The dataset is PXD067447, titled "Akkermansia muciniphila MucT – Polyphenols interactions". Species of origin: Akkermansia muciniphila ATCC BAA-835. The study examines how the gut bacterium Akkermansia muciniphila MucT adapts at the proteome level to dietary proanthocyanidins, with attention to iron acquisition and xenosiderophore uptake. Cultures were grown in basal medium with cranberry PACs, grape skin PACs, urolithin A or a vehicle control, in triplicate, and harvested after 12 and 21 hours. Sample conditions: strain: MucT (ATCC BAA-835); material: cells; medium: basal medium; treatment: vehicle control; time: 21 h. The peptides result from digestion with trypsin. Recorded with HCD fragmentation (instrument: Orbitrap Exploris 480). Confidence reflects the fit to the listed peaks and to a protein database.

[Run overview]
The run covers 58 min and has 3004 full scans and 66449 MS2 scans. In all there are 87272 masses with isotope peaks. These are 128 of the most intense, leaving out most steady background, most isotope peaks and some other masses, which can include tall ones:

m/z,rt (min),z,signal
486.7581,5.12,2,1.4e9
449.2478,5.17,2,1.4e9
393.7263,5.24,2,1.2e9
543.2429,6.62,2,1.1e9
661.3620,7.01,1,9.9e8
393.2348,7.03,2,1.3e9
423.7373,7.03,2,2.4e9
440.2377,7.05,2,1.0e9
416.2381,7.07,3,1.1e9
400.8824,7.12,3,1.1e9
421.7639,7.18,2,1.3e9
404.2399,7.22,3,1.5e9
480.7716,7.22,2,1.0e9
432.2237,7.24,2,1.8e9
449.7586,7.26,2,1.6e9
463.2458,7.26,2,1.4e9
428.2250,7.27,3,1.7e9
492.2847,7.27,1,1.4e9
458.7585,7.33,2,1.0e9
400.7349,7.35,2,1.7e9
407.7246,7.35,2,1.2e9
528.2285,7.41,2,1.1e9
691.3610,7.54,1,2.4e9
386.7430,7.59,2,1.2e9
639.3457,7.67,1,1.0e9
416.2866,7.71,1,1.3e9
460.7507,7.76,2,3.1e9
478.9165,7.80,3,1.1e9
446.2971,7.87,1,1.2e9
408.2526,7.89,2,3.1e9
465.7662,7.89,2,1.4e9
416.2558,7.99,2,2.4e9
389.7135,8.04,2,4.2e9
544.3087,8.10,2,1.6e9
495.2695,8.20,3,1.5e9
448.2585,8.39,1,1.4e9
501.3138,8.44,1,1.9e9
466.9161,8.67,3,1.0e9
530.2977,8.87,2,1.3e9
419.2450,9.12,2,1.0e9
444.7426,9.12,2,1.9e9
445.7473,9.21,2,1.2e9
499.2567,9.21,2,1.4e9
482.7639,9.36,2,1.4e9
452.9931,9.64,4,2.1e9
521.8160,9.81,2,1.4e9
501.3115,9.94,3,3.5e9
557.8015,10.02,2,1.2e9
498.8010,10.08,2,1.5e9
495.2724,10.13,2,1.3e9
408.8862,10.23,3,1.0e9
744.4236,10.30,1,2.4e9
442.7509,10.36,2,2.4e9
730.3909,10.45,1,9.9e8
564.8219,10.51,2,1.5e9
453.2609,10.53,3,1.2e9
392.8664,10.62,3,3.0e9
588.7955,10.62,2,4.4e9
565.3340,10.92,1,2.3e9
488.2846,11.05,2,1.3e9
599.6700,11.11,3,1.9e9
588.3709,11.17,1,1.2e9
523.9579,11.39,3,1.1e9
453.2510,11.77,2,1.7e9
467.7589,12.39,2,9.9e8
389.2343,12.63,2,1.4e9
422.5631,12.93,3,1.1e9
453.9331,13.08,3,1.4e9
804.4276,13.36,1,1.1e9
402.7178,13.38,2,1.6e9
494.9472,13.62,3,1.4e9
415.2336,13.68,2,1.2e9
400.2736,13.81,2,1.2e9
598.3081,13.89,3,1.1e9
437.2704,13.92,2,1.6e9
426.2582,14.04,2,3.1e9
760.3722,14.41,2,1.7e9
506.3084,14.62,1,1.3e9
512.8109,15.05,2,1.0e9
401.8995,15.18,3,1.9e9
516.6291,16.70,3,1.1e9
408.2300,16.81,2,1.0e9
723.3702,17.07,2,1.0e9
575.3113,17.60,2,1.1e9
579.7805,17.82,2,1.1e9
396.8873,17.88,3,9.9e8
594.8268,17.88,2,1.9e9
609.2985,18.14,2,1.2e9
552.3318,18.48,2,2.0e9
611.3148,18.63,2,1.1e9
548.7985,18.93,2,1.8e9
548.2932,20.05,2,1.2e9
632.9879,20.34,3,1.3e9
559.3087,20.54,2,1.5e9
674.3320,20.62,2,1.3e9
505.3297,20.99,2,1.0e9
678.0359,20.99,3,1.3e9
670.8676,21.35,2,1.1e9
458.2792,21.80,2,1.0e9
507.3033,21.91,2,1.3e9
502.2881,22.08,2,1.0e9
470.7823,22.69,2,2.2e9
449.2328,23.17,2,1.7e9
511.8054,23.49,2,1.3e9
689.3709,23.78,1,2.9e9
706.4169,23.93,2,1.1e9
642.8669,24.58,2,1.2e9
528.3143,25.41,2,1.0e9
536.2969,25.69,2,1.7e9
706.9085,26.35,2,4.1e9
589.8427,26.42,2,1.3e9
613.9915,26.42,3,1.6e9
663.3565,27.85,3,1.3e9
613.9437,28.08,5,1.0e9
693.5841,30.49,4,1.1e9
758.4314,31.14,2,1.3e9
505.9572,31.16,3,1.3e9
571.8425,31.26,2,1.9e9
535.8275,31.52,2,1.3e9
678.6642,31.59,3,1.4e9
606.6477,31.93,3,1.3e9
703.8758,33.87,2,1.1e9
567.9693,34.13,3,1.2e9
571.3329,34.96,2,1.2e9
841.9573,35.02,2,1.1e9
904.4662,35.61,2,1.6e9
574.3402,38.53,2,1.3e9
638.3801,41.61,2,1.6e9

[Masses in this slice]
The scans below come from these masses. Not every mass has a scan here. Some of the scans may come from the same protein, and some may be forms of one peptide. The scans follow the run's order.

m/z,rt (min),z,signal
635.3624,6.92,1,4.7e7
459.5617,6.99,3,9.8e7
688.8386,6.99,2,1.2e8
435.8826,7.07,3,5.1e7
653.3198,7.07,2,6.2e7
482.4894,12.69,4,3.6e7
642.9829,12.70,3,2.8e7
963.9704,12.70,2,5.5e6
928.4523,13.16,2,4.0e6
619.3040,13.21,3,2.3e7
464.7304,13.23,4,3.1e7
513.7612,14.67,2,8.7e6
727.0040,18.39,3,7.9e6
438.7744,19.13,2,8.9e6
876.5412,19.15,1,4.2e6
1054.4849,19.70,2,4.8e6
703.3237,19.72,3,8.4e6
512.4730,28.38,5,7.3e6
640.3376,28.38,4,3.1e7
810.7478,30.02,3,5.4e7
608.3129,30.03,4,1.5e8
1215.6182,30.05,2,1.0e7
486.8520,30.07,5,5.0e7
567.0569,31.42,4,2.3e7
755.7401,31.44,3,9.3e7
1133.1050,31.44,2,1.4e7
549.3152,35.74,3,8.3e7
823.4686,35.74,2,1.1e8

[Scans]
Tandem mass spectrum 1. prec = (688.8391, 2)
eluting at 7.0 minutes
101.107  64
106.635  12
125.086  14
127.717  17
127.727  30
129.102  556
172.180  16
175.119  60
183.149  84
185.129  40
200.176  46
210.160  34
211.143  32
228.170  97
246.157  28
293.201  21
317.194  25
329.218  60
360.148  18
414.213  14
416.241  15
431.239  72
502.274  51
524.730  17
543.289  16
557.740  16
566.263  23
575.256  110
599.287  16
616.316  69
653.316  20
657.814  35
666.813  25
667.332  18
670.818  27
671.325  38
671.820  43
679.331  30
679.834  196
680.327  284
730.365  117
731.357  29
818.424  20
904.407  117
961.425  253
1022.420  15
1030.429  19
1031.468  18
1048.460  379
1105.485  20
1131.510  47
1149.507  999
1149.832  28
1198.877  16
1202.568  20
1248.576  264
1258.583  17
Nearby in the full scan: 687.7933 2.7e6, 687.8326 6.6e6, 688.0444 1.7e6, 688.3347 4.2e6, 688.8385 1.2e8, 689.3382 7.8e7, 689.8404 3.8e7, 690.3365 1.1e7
Ion assignments: y1 +R = 175.12; y2 +A = 246.16; y3 +A = 317.19; y4 +N = 431.24; y5 +A = 502.27; y6 +N = 616.32; y7 +N = 730.37; y8 +C(+71.04) = 904.41; y9 +G = 961.43; y10 +S = 1048.46; y10++ = 524.73; y11 +T = 1149.51; y11++ = 575.26; y12 +V = 1248.58; b2 +KV = 228.17; b3 +T = 329.22; b11 = 1131.51; b11++ = 566.26; b12 +A = 1202.57; y4-NH3 = 414.21; y6-NH3 = 599.29; b2-H2O = 210.16; b2-NH3 = 211.14; a1 = 101.11; a2 = 200.18; p-H2O++ = 679.83; p-NH3++ = 680.33
Interpretation: KVTSGC(+71.04)NNANAAR, 0.90

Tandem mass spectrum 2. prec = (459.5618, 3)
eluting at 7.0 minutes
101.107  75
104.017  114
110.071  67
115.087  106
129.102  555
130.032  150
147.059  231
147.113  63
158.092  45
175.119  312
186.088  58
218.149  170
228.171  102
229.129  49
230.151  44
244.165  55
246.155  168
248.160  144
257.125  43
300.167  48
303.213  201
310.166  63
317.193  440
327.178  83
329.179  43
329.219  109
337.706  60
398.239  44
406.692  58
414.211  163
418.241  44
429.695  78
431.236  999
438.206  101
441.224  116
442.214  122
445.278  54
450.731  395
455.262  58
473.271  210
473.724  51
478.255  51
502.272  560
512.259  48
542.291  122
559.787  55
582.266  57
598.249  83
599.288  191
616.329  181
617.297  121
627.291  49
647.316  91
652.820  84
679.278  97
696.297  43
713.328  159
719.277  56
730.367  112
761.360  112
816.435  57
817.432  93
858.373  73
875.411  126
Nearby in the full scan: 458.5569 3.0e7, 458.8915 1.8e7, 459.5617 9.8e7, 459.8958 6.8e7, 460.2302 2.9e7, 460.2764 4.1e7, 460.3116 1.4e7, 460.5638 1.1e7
Same neutral mass as scan 1, at another charge and at about the same time. Shared peaks include scan 1's b2, b3, y1, y2, y3, y4, y5 and y7.
Ion assignments: y1 +R = 175.12; y2 +A = 246.16; y3 +A = 317.19; y4 +N = 431.24; y5 +A = 502.27; y7 +NN = 730.37; b2 +KV = 228.17; b3 +T = 329.22; b5 +SG = 473.27; b6 +C(+71.04) = 647.32; b7 +N = 761.36; b8 +N = 875.41; b8++ = 438.21; b9++ +A = 473.72; y1-NH3 = 158.09; y2-NH3 = 229.13; y3-NH3 = 300.17; y4-NH3 = 414.21; y6-NH3 = 599.29; y7-NH3 = 713.33; b4-H2O = 398.24; b5-H2O = 455.26; b8-NH3 = 858.37; b8-NH3++ = 429.70; a1 = 101.11; a5 = 445.28; int(NA) = 186.09; int(ANA) = 257.13
Interpretation: KVTSGC(+71.04)NNANAAR, 0.90

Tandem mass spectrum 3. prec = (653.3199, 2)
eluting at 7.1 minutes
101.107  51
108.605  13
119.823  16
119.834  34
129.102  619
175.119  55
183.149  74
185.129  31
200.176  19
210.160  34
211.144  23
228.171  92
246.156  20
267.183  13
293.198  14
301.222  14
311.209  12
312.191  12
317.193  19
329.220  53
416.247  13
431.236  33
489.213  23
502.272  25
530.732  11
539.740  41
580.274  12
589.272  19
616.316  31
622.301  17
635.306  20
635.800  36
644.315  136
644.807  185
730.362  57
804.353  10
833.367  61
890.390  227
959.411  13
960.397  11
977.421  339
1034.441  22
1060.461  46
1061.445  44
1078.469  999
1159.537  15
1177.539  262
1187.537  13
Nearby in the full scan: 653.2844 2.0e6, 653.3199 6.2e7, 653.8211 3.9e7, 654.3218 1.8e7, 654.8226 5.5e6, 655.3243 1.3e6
Against scan 2, the neutral mass is about 71.04 Da lighter. The peaks in common include that scan's b2, b3, y1, y2, y3, y4, y5 and y7.
Ion assignments: y1 +R = 175.12; y2 +A = 246.16; y3 +A = 317.19; y4 +N = 431.24; y5 +A = 502.27; y6 +N = 616.32; y7 +N = 730.36; y8 +C = 833.37; y9 +G = 890.39; y10 +S = 977.42; y10++ = 489.21; y11 +T = 1078.47; y11++ = 539.74; y12 +V = 1177.54; y12++ = 589.27; b2 +KV = 228.17; b3 +T = 329.22; b4 +S = 416.25; y10-H2O = 959.41; y10-NH3 = 960.40; y11-H2O = 1060.46; y11-NH3 = 1061.45; y11-H2O++ = 530.73; y12-H2O = 1159.54; b2-H2O = 210.16; b2-NH3 = 211.14; b3-H2O = 311.21; b3-NH3 = 312.19; a1 = 101.11; a2 = 200.18; a3 = 301.22; p-H2O++ = 644.32; p-NH3++ = 644.81
Interpretation: KVTSGCNNANAAR, 0.99

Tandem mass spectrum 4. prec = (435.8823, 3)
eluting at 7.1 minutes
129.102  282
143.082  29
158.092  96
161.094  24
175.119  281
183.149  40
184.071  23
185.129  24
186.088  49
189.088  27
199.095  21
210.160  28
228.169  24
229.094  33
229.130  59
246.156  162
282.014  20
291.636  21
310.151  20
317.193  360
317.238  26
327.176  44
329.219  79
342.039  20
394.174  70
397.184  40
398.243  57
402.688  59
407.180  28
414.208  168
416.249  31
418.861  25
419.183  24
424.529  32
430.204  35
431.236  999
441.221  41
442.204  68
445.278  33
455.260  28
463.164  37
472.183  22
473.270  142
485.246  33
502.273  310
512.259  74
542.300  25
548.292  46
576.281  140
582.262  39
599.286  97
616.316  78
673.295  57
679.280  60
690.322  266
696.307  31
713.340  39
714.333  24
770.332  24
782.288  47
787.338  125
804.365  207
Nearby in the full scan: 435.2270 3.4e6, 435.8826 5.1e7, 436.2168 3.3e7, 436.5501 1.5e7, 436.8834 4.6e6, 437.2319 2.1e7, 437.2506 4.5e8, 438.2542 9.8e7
The same neutral mass as scan 3, in a different charge state and at about the same time. The peaks in common include that scan's b3, b4, y1, y2, y3, y4, y5 and y6.
Ion assignments: y1 +R = 175.12; y2 +A = 246.16; y3 +A = 317.19; y4 +N = 431.24; y5 +A = 502.27; y6 +N = 616.32; b2 +KV = 228.17; b3 +T = 329.22; b4 +S = 416.25; b5 +G = 473.27; b6 +C = 576.28; b7 +N = 690.32; b8 +N = 804.37; b8++ = 402.69; y1-NH3 = 158.09; y2-NH3 = 229.13; y4-NH3 = 414.21; y5-NH3 = 485.25; y6-NH3 = 599.29; b2-H2O = 210.16; b4-H2O = 398.24; b5-H2O = 455.26; b7-NH3 = 673.30; b8-NH3 = 787.34; b8-NH3++ = 394.17; a5 = 445.28; p-NH3+++ = 430.20; int(AA) = 143.08; int(TS-CO) = 161.09; int(NA) = 186.09; int(TS) = 189.09; int(NN) = 229.09
Interpretation: KVTSGCNNANAAR, 0.99

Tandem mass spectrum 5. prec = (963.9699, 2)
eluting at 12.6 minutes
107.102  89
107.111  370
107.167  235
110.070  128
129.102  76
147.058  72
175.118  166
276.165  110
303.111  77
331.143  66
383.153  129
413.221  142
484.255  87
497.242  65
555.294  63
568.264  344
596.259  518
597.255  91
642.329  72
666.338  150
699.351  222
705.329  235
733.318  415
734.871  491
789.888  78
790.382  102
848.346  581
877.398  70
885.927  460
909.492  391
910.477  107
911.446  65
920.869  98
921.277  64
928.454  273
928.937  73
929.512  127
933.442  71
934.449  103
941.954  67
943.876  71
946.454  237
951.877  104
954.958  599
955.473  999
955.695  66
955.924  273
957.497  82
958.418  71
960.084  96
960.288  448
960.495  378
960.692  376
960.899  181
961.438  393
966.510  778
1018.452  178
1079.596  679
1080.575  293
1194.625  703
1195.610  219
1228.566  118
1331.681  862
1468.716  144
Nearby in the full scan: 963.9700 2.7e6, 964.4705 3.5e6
Ion assignments: y1 +R = 175.12; y2 +T = 276.17; y3 +H = 413.22; y4 +A = 484.26; y5 +A = 555.29; y6 +S = 642.33; y7 +G = 699.35; y9 +PL = 909.49; y10 +G = 966.51; y11 +L = 1079.60; y12 +D = 1194.63; y13 +H = 1331.68; y13++ = 666.34; y14 +H = 1468.72; y14++ = 734.87; y16++ +C(+71.04)Q = 885.93; b3 +GVC(+71.04) = 331.14; b5 +QH = 596.26; b6 +H = 733.32; b7 +D = 848.35; b8 +L = 961.44; b9 +G = 1018.45; y15-H2O++ = 789.89; y15-NH3++ = 790.38; y16-NH3++ = 877.40; a2 = 129.10; a5 = 568.26; p-H2O++ = 954.96; int(C(+71.04)Q) = 303.11; imm(H) = 110.07
Interpretation: GVC(+71.04)QHHDLGPLGSAAHTR, 0.90

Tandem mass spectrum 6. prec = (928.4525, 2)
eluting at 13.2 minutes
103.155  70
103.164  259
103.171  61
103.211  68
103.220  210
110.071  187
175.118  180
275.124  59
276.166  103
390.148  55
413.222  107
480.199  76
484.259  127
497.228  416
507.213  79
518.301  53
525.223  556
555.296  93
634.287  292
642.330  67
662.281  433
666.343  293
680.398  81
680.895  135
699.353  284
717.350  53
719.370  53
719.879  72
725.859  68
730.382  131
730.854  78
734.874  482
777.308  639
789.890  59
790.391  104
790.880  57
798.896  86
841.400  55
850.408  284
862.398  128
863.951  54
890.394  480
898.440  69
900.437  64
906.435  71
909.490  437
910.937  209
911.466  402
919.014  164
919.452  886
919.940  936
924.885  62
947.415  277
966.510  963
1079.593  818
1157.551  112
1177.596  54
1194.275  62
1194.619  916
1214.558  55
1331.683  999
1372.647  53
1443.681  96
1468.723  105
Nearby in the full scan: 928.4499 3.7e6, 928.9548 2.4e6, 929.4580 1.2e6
Compared with scan 5, this peptide measures about 71.03 Da lighter. Shared peaks include that scan's y9, y10, y11, y12, y13, y13++, y14 and y14++. Shifted by that mass: scan 5's b5 to 525.22, b6 to 662.28, b7 to 777.31, b8 to 890.39, b9 to 947.42.
Ion assignments: y1 +R = 175.12; y2 +T = 276.17; y3 +H = 413.22; y4 +A = 484.26; y5 +A = 555.30; y6 +S = 642.33; y7 +G = 699.35; y9 +PL = 909.49; y10 +G = 966.51; y11 +L = 1079.59; y12 +D = 1194.62; y13 +H = 1331.68; y13++ = 666.34; y14 +H = 1468.72; y14++ = 734.87; y15++ +Q = 798.90; y16++ +C = 850.41; b5 = 525.22; b6 +H = 662.28; b7 +D = 777.31; b8 +L = 890.39; b9 +G = 947.42; b11 +PL = 1157.55; b12 +G = 1214.56; b14 +SA = 1372.65; b15 +A = 1443.68; b16++ +H = 790.88; b17++ +T = 841.40; y12-NH3 = 1177.60; y14-H2O++ = 725.86; y15-H2O++ = 789.89; y15-NH3++ = 790.39; b5-H2O = 507.21; a5 = 497.23; a6 = 634.29; a8 = 862.40; p-H2O++ = 919.45; p-NH3++ = 919.94; int(HH) = 275.12; imm(H) = 110.07
Interpretation: GVCQHHDLGPLGSAAHTR, 0.99

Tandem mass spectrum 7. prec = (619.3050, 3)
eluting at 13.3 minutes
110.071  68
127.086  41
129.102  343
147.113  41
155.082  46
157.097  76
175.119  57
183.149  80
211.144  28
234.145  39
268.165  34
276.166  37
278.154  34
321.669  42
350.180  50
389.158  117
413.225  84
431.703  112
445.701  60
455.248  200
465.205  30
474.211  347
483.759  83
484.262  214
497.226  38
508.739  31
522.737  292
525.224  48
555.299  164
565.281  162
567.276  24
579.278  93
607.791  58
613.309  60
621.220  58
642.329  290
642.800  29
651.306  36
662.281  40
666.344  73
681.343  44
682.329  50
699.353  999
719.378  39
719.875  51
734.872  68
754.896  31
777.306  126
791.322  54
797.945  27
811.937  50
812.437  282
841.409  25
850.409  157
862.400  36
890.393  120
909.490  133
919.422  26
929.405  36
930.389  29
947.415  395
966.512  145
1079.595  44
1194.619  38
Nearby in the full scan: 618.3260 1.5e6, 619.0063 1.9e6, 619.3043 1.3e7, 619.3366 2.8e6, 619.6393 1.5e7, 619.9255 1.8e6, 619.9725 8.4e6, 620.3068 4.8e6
Same neutral mass as scan 6, in a different charge state and at about the same time. Shared peaks include that scan's y7, y9, y10, y11, y12, y13++, y14++ and y16++.
Ion assignments: y1 +R = 175.12; y2 +T = 276.17; y3 +H = 413.23; y4 +A = 484.26; y5 +A = 555.30; y5++ = 278.15; y6 +S = 642.33; y6++ = 321.67; y7 +G = 699.35; y7++ = 350.18; y8 +L = 812.44; y9 +P = 909.49; y9++ = 455.25; y10 +G = 966.51; y10++ = 483.76; y11 +L = 1079.60; y12 +D = 1194.62; y13++ +H = 666.34; y14++ +H = 734.87; y16++ +CQ = 850.41; y16+++ = 567.28; b2 +GV = 157.10; b5 +CQH = 525.22; b6 +H = 662.28; b7 +D = 777.31; b7++ = 389.16; b8 +L = 890.39; b8++ = 445.70; b9 +G = 947.42; b9++ = 474.21; b10++ +P = 522.74; b11++ +L = 579.28; b12++ +G = 607.79; b13++ +S = 651.31; y7-H2O = 681.34; y7-NH3 = 682.33; b9-H2O = 929.41; b9-NH3 = 930.39; b9-H2O++ = 465.21; a2 = 129.10; a5 = 497.23; a8 = 862.40; a9 = 919.42; int(GP-CO) = 127.09; int(GP) = 155.08; int(PL-CO) = 183.15; int(PL) = 211.14; int(LGP) = 268.17; imm(H) = 110.07
Interpretation: GVCQHHDLGPLGSAAHTR, 0.99

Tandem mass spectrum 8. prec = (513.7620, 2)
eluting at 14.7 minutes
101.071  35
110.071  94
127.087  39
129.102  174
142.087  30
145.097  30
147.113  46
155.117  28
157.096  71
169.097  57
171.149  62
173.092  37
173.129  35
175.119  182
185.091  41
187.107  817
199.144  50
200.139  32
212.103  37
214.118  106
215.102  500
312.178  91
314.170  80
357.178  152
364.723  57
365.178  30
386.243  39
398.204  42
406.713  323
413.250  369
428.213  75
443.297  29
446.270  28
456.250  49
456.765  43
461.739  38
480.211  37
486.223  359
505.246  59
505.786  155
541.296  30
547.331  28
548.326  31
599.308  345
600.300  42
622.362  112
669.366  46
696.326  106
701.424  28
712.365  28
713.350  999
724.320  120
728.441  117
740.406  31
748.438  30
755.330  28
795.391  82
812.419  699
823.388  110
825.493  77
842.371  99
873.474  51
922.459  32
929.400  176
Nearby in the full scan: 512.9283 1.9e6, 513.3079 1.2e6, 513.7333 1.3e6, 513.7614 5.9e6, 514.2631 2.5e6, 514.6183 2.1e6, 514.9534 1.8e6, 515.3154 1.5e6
Ion assignments: y1 +R = 175.12; y2 +H = 312.18; y3 +C(+71.04) = 486.22; y4 +L = 599.31; y5 +N = 713.35; y5++ = 357.18; y6 +V = 812.42; y6++ = 406.71; y7++ +V = 456.25; b2 +DV = 215.10; b3 +V = 314.17; b4 +N = 428.21; b5 +L = 541.30; y5-NH3 = 696.33; y6-NH3 = 795.39; y6-NH3++ = 398.20; a2 = 187.11; p-NH3++ = 505.25; int(VV-CO) = 171.15; int(VV) = 199.14; int(VN) = 214.12; imm(H) = 110.07
Interpretation: DVVNLC(+71.04)HR, 0.90

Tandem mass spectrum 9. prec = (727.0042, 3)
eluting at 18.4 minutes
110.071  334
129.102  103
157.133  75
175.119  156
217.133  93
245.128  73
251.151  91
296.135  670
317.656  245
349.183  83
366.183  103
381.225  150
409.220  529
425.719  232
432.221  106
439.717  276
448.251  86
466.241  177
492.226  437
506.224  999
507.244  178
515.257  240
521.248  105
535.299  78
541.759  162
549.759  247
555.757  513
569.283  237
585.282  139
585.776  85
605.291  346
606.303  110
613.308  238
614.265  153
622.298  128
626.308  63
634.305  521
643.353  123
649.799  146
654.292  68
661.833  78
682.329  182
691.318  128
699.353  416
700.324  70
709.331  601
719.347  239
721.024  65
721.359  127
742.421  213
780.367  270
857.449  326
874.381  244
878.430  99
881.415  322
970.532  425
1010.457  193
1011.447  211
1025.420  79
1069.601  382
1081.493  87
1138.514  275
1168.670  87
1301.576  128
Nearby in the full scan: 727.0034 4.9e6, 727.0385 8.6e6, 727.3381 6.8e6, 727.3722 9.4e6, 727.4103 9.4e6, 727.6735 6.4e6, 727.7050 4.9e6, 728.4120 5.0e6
Ion assignments: y1 +R = 175.12; y3 +SS = 349.18; y4 +V = 448.25; y5 +C(+71.04) = 622.30; y6 +S = 709.33; y7 +A = 780.37; y8 +T = 881.42; y9 +E = 1010.46; y10 +A = 1081.49; y11 +G = 1138.51; y12 +Y = 1301.58; b5 = 634.31; b5++ = 317.66; b6++ +P = 366.18; b7 +F = 878.43; b7++ = 439.72; b8++ +Y = 521.25; b9++ +G = 549.76; b10++ +A = 585.28; b11++ +E = 649.80; b12++ +T = 700.32; y6-H2O = 691.32; imm(H) = 110.07
Interpretation: DRPHQPFYGAETASC(+71.04)VSSR, 0.90

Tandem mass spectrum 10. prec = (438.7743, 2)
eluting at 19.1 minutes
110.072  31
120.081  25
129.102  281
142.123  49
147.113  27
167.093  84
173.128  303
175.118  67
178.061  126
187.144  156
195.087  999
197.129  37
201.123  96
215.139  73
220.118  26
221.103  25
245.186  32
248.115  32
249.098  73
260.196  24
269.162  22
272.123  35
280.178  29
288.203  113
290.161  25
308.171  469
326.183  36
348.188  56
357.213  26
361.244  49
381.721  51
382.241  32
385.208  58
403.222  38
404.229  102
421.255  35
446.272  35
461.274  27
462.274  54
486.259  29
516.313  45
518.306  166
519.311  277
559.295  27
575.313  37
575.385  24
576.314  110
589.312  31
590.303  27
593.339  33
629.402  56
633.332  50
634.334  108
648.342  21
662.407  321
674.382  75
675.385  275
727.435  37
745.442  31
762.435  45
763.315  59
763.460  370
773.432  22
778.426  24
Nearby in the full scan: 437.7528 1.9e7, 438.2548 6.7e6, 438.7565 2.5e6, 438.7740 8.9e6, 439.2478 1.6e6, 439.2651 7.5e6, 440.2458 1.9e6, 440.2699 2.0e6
Ion assignments: y1 +K = 147.11; y2 +L = 260.20; y3 +T = 361.24; y5 +TL = 575.39; y6 +S = 662.41; y7 +T = 763.46; b2 +IT = 215.14; b4 +ST = 403.22; y1-H2O = 129.10; y7-H2O = 745.44; b2-H2O = 197.13; b4-H2O = 385.21; a2 = 187.14
Interpretation: ITSTLTLK, 0.99
Another precursor seems to contribute: IKDPFVR (2+), giving y1 = 175.12; b3 = 357.21; y3 = 421.26; y4 = 518.31; y5 = 633.33

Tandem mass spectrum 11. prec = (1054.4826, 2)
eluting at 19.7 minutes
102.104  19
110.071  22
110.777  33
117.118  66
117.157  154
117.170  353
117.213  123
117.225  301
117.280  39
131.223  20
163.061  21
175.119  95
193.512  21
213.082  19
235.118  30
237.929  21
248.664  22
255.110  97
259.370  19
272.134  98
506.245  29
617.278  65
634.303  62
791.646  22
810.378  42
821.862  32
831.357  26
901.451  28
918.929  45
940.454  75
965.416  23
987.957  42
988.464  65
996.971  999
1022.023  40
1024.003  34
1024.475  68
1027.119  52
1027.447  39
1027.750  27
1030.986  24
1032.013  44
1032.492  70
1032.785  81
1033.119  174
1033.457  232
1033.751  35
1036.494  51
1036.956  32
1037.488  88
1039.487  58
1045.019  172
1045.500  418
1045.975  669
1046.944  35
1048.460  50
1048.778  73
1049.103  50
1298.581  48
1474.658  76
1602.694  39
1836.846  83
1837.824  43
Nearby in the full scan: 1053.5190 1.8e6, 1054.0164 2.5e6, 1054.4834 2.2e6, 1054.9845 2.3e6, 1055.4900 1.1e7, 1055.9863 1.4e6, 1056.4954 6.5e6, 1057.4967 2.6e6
Against scan 9, this peptide measures about 71.04 Da lighter. Shared peaks include that scan's b5 and y1. Moved by the same mass: that scan's y8 to 810.38.
Ion assignments: y1 +R = 175.12; y8 = 810.38; y14 = 1474.66; y15 +Q = 1602.69; y17 +PH = 1836.85; y17++ = 918.93; y18++ +R = 996.97; b2 +DR = 272.13; b4 +PH = 506.25; b5 +Q = 634.30; b11 = 1298.58; y18-H2O++ = 987.96; y18-NH3++ = 988.46; b2-NH3 = 255.11; b5-NH3 = 617.28; b8-NH3 = 1024.48; b15-H2O++ = 821.86; p-NH3++ = 1045.98; int(PH) = 235.12; imm(H) = 110.07
Interpretation: DRPHQPFYGAETASCVSSR, 0.90

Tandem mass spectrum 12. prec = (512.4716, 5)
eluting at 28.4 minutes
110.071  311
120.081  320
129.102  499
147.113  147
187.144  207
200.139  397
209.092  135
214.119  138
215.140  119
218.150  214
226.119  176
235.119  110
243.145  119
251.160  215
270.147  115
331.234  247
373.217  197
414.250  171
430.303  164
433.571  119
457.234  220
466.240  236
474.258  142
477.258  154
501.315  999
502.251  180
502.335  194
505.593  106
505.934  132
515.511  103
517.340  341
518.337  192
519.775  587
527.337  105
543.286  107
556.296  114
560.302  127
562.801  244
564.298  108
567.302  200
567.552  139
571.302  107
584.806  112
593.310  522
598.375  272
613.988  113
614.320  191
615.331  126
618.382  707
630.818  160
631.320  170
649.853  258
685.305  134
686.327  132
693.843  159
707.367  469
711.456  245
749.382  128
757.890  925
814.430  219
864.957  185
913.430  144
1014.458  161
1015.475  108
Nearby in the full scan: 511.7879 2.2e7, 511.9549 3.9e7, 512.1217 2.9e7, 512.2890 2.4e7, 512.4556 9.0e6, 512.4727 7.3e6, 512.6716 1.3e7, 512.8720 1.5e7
Ion assignments: y1 +K = 147.11; y4 +PTR = 501.32; y4++ = 251.16; y8++ = 519.78; y9++ +F = 593.31; y10++ +L = 649.85; y10+++ = 433.57; y11++ +D = 707.37; y12++ +T = 757.89; y12+++ = 505.59; y13++ +L = 814.43; y13+++ = 543.29; y14++ +T = 864.96; b4 = 502.25; b5 +I = 615.33; b8++ +SQT = 466.24; b11++ +LTD = 630.82; y1-H2O = 129.10; y12-NH3++ = 749.38; b8-H2O++ = 457.23; b10-H2O++ = 564.30; a2 = 200.14; a4 = 474.26; int(TL-CO) = 187.14; int(TL) = 215.14; imm(H) = 110.07; imm(F) = 120.08; b11++ 13C = 631.32
Interpretation: NLHHISQTLTDLFHREDPTRK, 0.99

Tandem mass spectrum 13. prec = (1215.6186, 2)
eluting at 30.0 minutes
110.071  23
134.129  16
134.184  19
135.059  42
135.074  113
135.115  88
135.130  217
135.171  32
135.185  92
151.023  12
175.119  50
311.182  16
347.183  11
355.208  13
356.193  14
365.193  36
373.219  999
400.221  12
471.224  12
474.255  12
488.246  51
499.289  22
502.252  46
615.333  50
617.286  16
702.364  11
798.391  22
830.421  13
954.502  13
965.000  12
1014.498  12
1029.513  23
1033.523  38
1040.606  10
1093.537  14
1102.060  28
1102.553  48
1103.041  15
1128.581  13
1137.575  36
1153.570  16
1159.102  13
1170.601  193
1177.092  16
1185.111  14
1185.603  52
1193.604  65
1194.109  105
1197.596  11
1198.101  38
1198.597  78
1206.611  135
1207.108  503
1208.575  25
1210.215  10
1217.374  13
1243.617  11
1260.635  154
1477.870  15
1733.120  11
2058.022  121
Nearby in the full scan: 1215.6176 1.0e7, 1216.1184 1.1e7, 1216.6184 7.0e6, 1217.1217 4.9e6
Relative to scan 12, the neutral mass is about 128.10 Da lighter. Shared peaks include scan 12's b4 and b5. Moved by the same mass: that scan's y4 to 373.22 (y3 here).
Ion assignments: y1 +R = 175.12; y3 +PT = 373.22; y4 +D = 488.25; y5 +E = 617.29; y9 = 1170.60; y16++ = 965.00; y17++ +H = 1033.52; y18++ +H = 1102.06; b3 +NLH = 365.19; b4 +H = 502.25; b5 +I = 615.33; b6 +S = 702.36; b7 +Q = 830.42; b11 = 1260.64; b17 = 2058.02; b17++ = 1029.51; y3-H2O = 355.21; y3-NH3 = 356.19; y4-NH3 = 471.22; y9-NH3 = 1153.57; y18-NH3++ = 1093.54; b3-H2O = 347.18; b11-NH3 = 1243.62; a4 = 474.26; p-H2O++ = 1206.61; p-NH3++ = 1207.11; imm(H) = 110.07; y18++ 13C = 1102.55
Interpretation: NLHHISQTLTDLFHREDPTR, 0.99

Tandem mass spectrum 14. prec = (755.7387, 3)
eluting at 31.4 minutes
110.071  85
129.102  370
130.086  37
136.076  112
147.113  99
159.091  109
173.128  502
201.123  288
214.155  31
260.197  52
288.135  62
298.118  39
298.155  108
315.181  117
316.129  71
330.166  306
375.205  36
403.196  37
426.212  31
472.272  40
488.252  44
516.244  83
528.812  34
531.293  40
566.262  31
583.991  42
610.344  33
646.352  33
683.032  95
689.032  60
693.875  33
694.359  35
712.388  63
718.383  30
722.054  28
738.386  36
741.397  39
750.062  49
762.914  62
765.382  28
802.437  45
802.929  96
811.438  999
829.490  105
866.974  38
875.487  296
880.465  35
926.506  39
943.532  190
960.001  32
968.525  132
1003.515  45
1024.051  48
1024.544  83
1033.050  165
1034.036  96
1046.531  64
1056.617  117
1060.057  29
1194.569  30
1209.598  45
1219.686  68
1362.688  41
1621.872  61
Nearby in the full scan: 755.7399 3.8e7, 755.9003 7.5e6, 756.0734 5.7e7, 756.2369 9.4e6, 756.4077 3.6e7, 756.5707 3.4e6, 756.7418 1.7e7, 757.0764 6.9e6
Ion assignments: y1 +K = 147.11; y2 +L = 260.20; y7 = 829.49; y8 +N = 943.53; y8++ = 472.27; y9 +L = 1056.62; y9++ = 528.81; y10 +Y = 1219.69; y10++ = 610.34; y12++ +GF = 712.39; y13++ +T = 762.91; y14 +P = 1621.87; y14++ = 811.44; y15++ +K = 875.49; y16++ +W = 968.53; y17++ +E = 1033.05; y17+++ = 689.03; y18+++ +V = 722.05; b2 +TV = 201.12; b3 +E = 330.17; b4 +W = 516.24; b6 +KP = 741.40; b9 +TGF = 1046.53; b10 +Y = 1209.60; b17++ = 1003.52; b18++ +L = 1060.06; y1-H2O = 129.10; y1-NH3 = 130.09; y8-NH3 = 926.51; y14-H2O++ = 802.44; y14-NH3++ = 802.93; y15-NH3++ = 866.97; y17-H2O++ = 1024.05; y17-NH3++ = 1024.54; a2 = 173.13; a4 = 488.25; p-NH3+++ = 750.06; int(EW-CO) = 288.14; int(EW-H2O) = 298.12; int(WK) = 315.18; int(EW) = 316.13; int(PTGF) = 403.20; int(PTGFY) = 566.26; imm(Y) = 136.08; imm(W) = 159.09
Interpretation: TVEWKPTGFYLNGERVQLK, 0.99

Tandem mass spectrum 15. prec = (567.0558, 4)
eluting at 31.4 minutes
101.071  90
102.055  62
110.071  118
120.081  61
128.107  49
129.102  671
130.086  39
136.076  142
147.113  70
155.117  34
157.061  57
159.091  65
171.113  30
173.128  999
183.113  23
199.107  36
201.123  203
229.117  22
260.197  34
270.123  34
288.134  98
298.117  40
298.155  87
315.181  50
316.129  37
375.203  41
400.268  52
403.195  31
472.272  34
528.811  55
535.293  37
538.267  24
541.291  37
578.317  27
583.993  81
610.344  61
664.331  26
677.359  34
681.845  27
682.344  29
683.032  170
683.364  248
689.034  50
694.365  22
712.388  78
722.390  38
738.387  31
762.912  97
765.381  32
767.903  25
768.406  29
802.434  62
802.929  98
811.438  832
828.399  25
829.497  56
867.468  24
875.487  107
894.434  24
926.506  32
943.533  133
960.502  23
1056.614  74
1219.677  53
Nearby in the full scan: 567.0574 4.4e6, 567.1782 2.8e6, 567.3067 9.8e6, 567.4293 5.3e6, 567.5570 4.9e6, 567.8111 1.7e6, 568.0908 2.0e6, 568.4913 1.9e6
Same neutral mass as scan 14, in a different charge state and at about the same time. The peaks in common include that scan's y9++, y10, y10++, y12++, y13++, y14++, y15++ and y17+++.
Ion assignments: y1 +K = 147.11; y2 +L = 260.20; y7 = 829.50; y8 +N = 943.53; y8++ = 472.27; y8+++ = 315.18; y9 +L = 1056.61; y9++ = 528.81; y10 +Y = 1219.68; y10++ = 610.34; y12++ +GF = 712.39; y13++ +T = 762.91; y14++ +P = 811.44; y14+++ = 541.29; y15++ +K = 875.49; y15+++ = 583.99; y17+++ +EW = 689.03; b2 +TV = 201.12; y1-H2O = 129.10; y1-NH3 = 130.09; y8-NH3 = 926.51; y14-H2O++ = 802.43; y14-NH3++ = 802.93; b2-H2O = 183.11; a2 = 173.13; int(PT-CO) = 171.11; int(PT) = 199.11; int(VE) = 229.12; int(EW-CO) = 288.13; int(EW-H2O) = 298.12; int(EW) = 316.13; int(PTGF) = 403.20; int(FYLN) = 538.27; imm(Q) = 101.07; imm(E) = 102.06; imm(F) = 120.08; imm(Y) = 136.08; imm(W) = 159.09
Interpretation: TVEWKPTGFYLNGERVQLK, 0.99

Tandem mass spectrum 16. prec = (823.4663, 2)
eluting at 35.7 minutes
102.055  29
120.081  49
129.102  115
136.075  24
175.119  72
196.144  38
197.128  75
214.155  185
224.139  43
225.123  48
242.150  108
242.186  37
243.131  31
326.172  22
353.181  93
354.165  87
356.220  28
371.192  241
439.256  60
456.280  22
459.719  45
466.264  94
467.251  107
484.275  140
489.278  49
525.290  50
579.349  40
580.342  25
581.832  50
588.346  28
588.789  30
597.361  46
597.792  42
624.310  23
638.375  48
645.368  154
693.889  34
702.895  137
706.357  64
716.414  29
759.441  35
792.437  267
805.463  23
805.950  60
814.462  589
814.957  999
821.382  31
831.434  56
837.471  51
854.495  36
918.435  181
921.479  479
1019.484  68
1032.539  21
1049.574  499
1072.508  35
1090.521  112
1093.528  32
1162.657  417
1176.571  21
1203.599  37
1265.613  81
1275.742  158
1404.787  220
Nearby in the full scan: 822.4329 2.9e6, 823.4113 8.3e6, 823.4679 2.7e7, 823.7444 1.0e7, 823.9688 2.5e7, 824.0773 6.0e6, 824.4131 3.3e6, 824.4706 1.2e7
Ion assignments: y1 +R = 175.12; y4 +NSI = 489.28; y5 +V = 588.35; y6 +G = 645.37; y7 +F = 792.44; y8 +E = 921.48; y9 +K = 1049.57; y9++ = 525.29; y10 +L = 1162.66; y10++ = 581.83; y11 +I = 1275.74; y11++ = 638.38; y12 +E = 1404.79; y12++ = 702.90; y13++ +I = 759.44; b2 +QI = 242.15; b3 +E = 371.19; b4 +I = 484.28; b5 +L = 597.36; b7 +KE = 854.50; y9-NH3 = 1032.54; y12-H2O++ = 693.89; b2-H2O = 224.14; b2-NH3 = 225.12; b3-H2O = 353.18; b3-NH3 = 354.17; b4-H2O = 466.26; b4-NH3 = 467.25; b5-H2O = 579.35; b7-NH3 = 837.47; a2 = 214.16; a4 = 456.28; p-H2O++ = 814.46; p-NH3++ = 814.96; int(LK) = 242.19; int(IEI) = 356.22; imm(E) = 102.06; imm(F) = 120.08
Interpretation: QIEILKEFGVNSIR, 0.99
Another precursor seems to contribute: KVQGGFVDFDTAIATPDAMTEVR (3+), giving y6 = 706.36; y7 = 821.38; b8 = 831.43; y8 = 918.44; y9 = 1019.48; y10 = 1090.52; b10 = 1093.53; y11 = 1203.60; b12 = 1265.61

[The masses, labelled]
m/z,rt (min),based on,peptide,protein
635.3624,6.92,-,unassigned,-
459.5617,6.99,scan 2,KVTSGC(+71.04)NNANAAR,Glycoside hydrolase family 2 sugar binding (B2UMS6)
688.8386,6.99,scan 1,KVTSGC(+71.04)NNANAAR,Glycoside hydrolase family 2 sugar binding (B2UMS6)
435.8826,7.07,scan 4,KVTSGCNNANAAR,Glycoside hydrolase family 2 sugar binding (B2UMS6)
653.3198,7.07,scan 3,KVTSGCNNANAAR,Glycoside hydrolase family 2 sugar binding (B2UMS6)
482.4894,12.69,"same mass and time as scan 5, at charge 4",GVC(+71.04)QHHDLGPLGSAAHTR,Glycoside hydrolase family 2 sugar binding (B2UMS6)
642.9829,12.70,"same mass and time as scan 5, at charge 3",GVC(+71.04)QHHDLGPLGSAAHTR,Glycoside hydrolase family 2 sugar binding (B2UMS6)
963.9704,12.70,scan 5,GVC(+71.04)QHHDLGPLGSAAHTR,Glycoside hydrolase family 2 sugar binding (B2UMS6)
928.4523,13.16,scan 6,GVCQHHDLGPLGSAAHTR,Glycoside hydrolase family 2 sugar binding (B2UMS6)
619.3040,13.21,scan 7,GVCQHHDLGPLGSAAHTR,Glycoside hydrolase family 2 sugar binding (B2UMS6)
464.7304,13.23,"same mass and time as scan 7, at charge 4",GVCQHHDLGPLGSAAHTR,Glycoside hydrolase family 2 sugar binding (B2UMS6)
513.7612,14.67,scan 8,DVVNLC(+71.04)HR,Glycoside hydrolase family 2 sugar binding (B2UMS6)
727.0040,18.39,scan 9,DRPHQPFYGAETASC(+71.04)VSSR,Glycoside hydrolase family 2 sugar binding (B2UMS6)
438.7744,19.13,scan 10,ITSTLTLK,Glycoside hydrolase family 2 sugar binding (B2UMS6)
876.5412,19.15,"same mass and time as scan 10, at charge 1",ITSTLTLK,Glycoside hydrolase family 2 sugar binding (B2UMS6)
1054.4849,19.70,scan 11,DRPHQPFYGAETASCVSSR,Glycoside hydrolase family 2 sugar binding (B2UMS6)
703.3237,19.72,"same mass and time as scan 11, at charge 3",DRPHQPFYGAETASCVSSR,Glycoside hydrolase family 2 sugar binding (B2UMS6)
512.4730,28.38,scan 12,NLHHISQTLTDLFHREDPTRK,Glycoside hydrolase family 2 sugar binding (B2UMS6)
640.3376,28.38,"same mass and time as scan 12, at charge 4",NLHHISQTLTDLFHREDPTRK,Glycoside hydrolase family 2 sugar binding (B2UMS6)
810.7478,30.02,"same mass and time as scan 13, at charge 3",NLHHISQTLTDLFHREDPTR,Glycoside hydrolase family 2 sugar binding (B2UMS6)
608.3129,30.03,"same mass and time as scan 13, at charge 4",NLHHISQTLTDLFHREDPTR,Glycoside hydrolase family 2 sugar binding (B2UMS6)
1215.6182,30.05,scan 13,NLHHISQTLTDLFHREDPTR,Glycoside hydrolase family 2 sugar binding (B2UMS6)
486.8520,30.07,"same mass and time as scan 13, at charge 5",NLHHISQTLTDLFHREDPTR,Glycoside hydrolase family 2 sugar binding (B2UMS6)
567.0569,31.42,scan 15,TVEWKPTGFYLNGERVQLK,Glycoside hydrolase family 2 sugar binding (B2UMS6)
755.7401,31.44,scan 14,TVEWKPTGFYLNGERVQLK,Glycoside hydrolase family 2 sugar binding (B2UMS6)
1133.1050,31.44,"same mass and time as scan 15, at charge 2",TVEWKPTGFYLNGERVQLK,Glycoside hydrolase family 2 sugar binding (B2UMS6)
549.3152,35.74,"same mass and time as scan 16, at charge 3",QIEILKEFGVNSIR,Glycoside hydrolase family 2 sugar binding (B2UMS6)
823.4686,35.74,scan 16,QIEILKEFGVNSIR,Glycoside hydrolase family 2 sugar binding (B2UMS6)

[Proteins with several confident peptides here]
- Scans 1, 2, 3, 4, 5, 6, 7, 8, 9, 10, 11, 12, 13, 14, 15 and 16: 9 peptides of Glycoside hydrolase family 2 sugar binding (Amuc_0290, B2UMS6). These scans cover residues 405-412, 449-485, 490-503, 551-558, 581-613 and 638-656 of its 986 residues.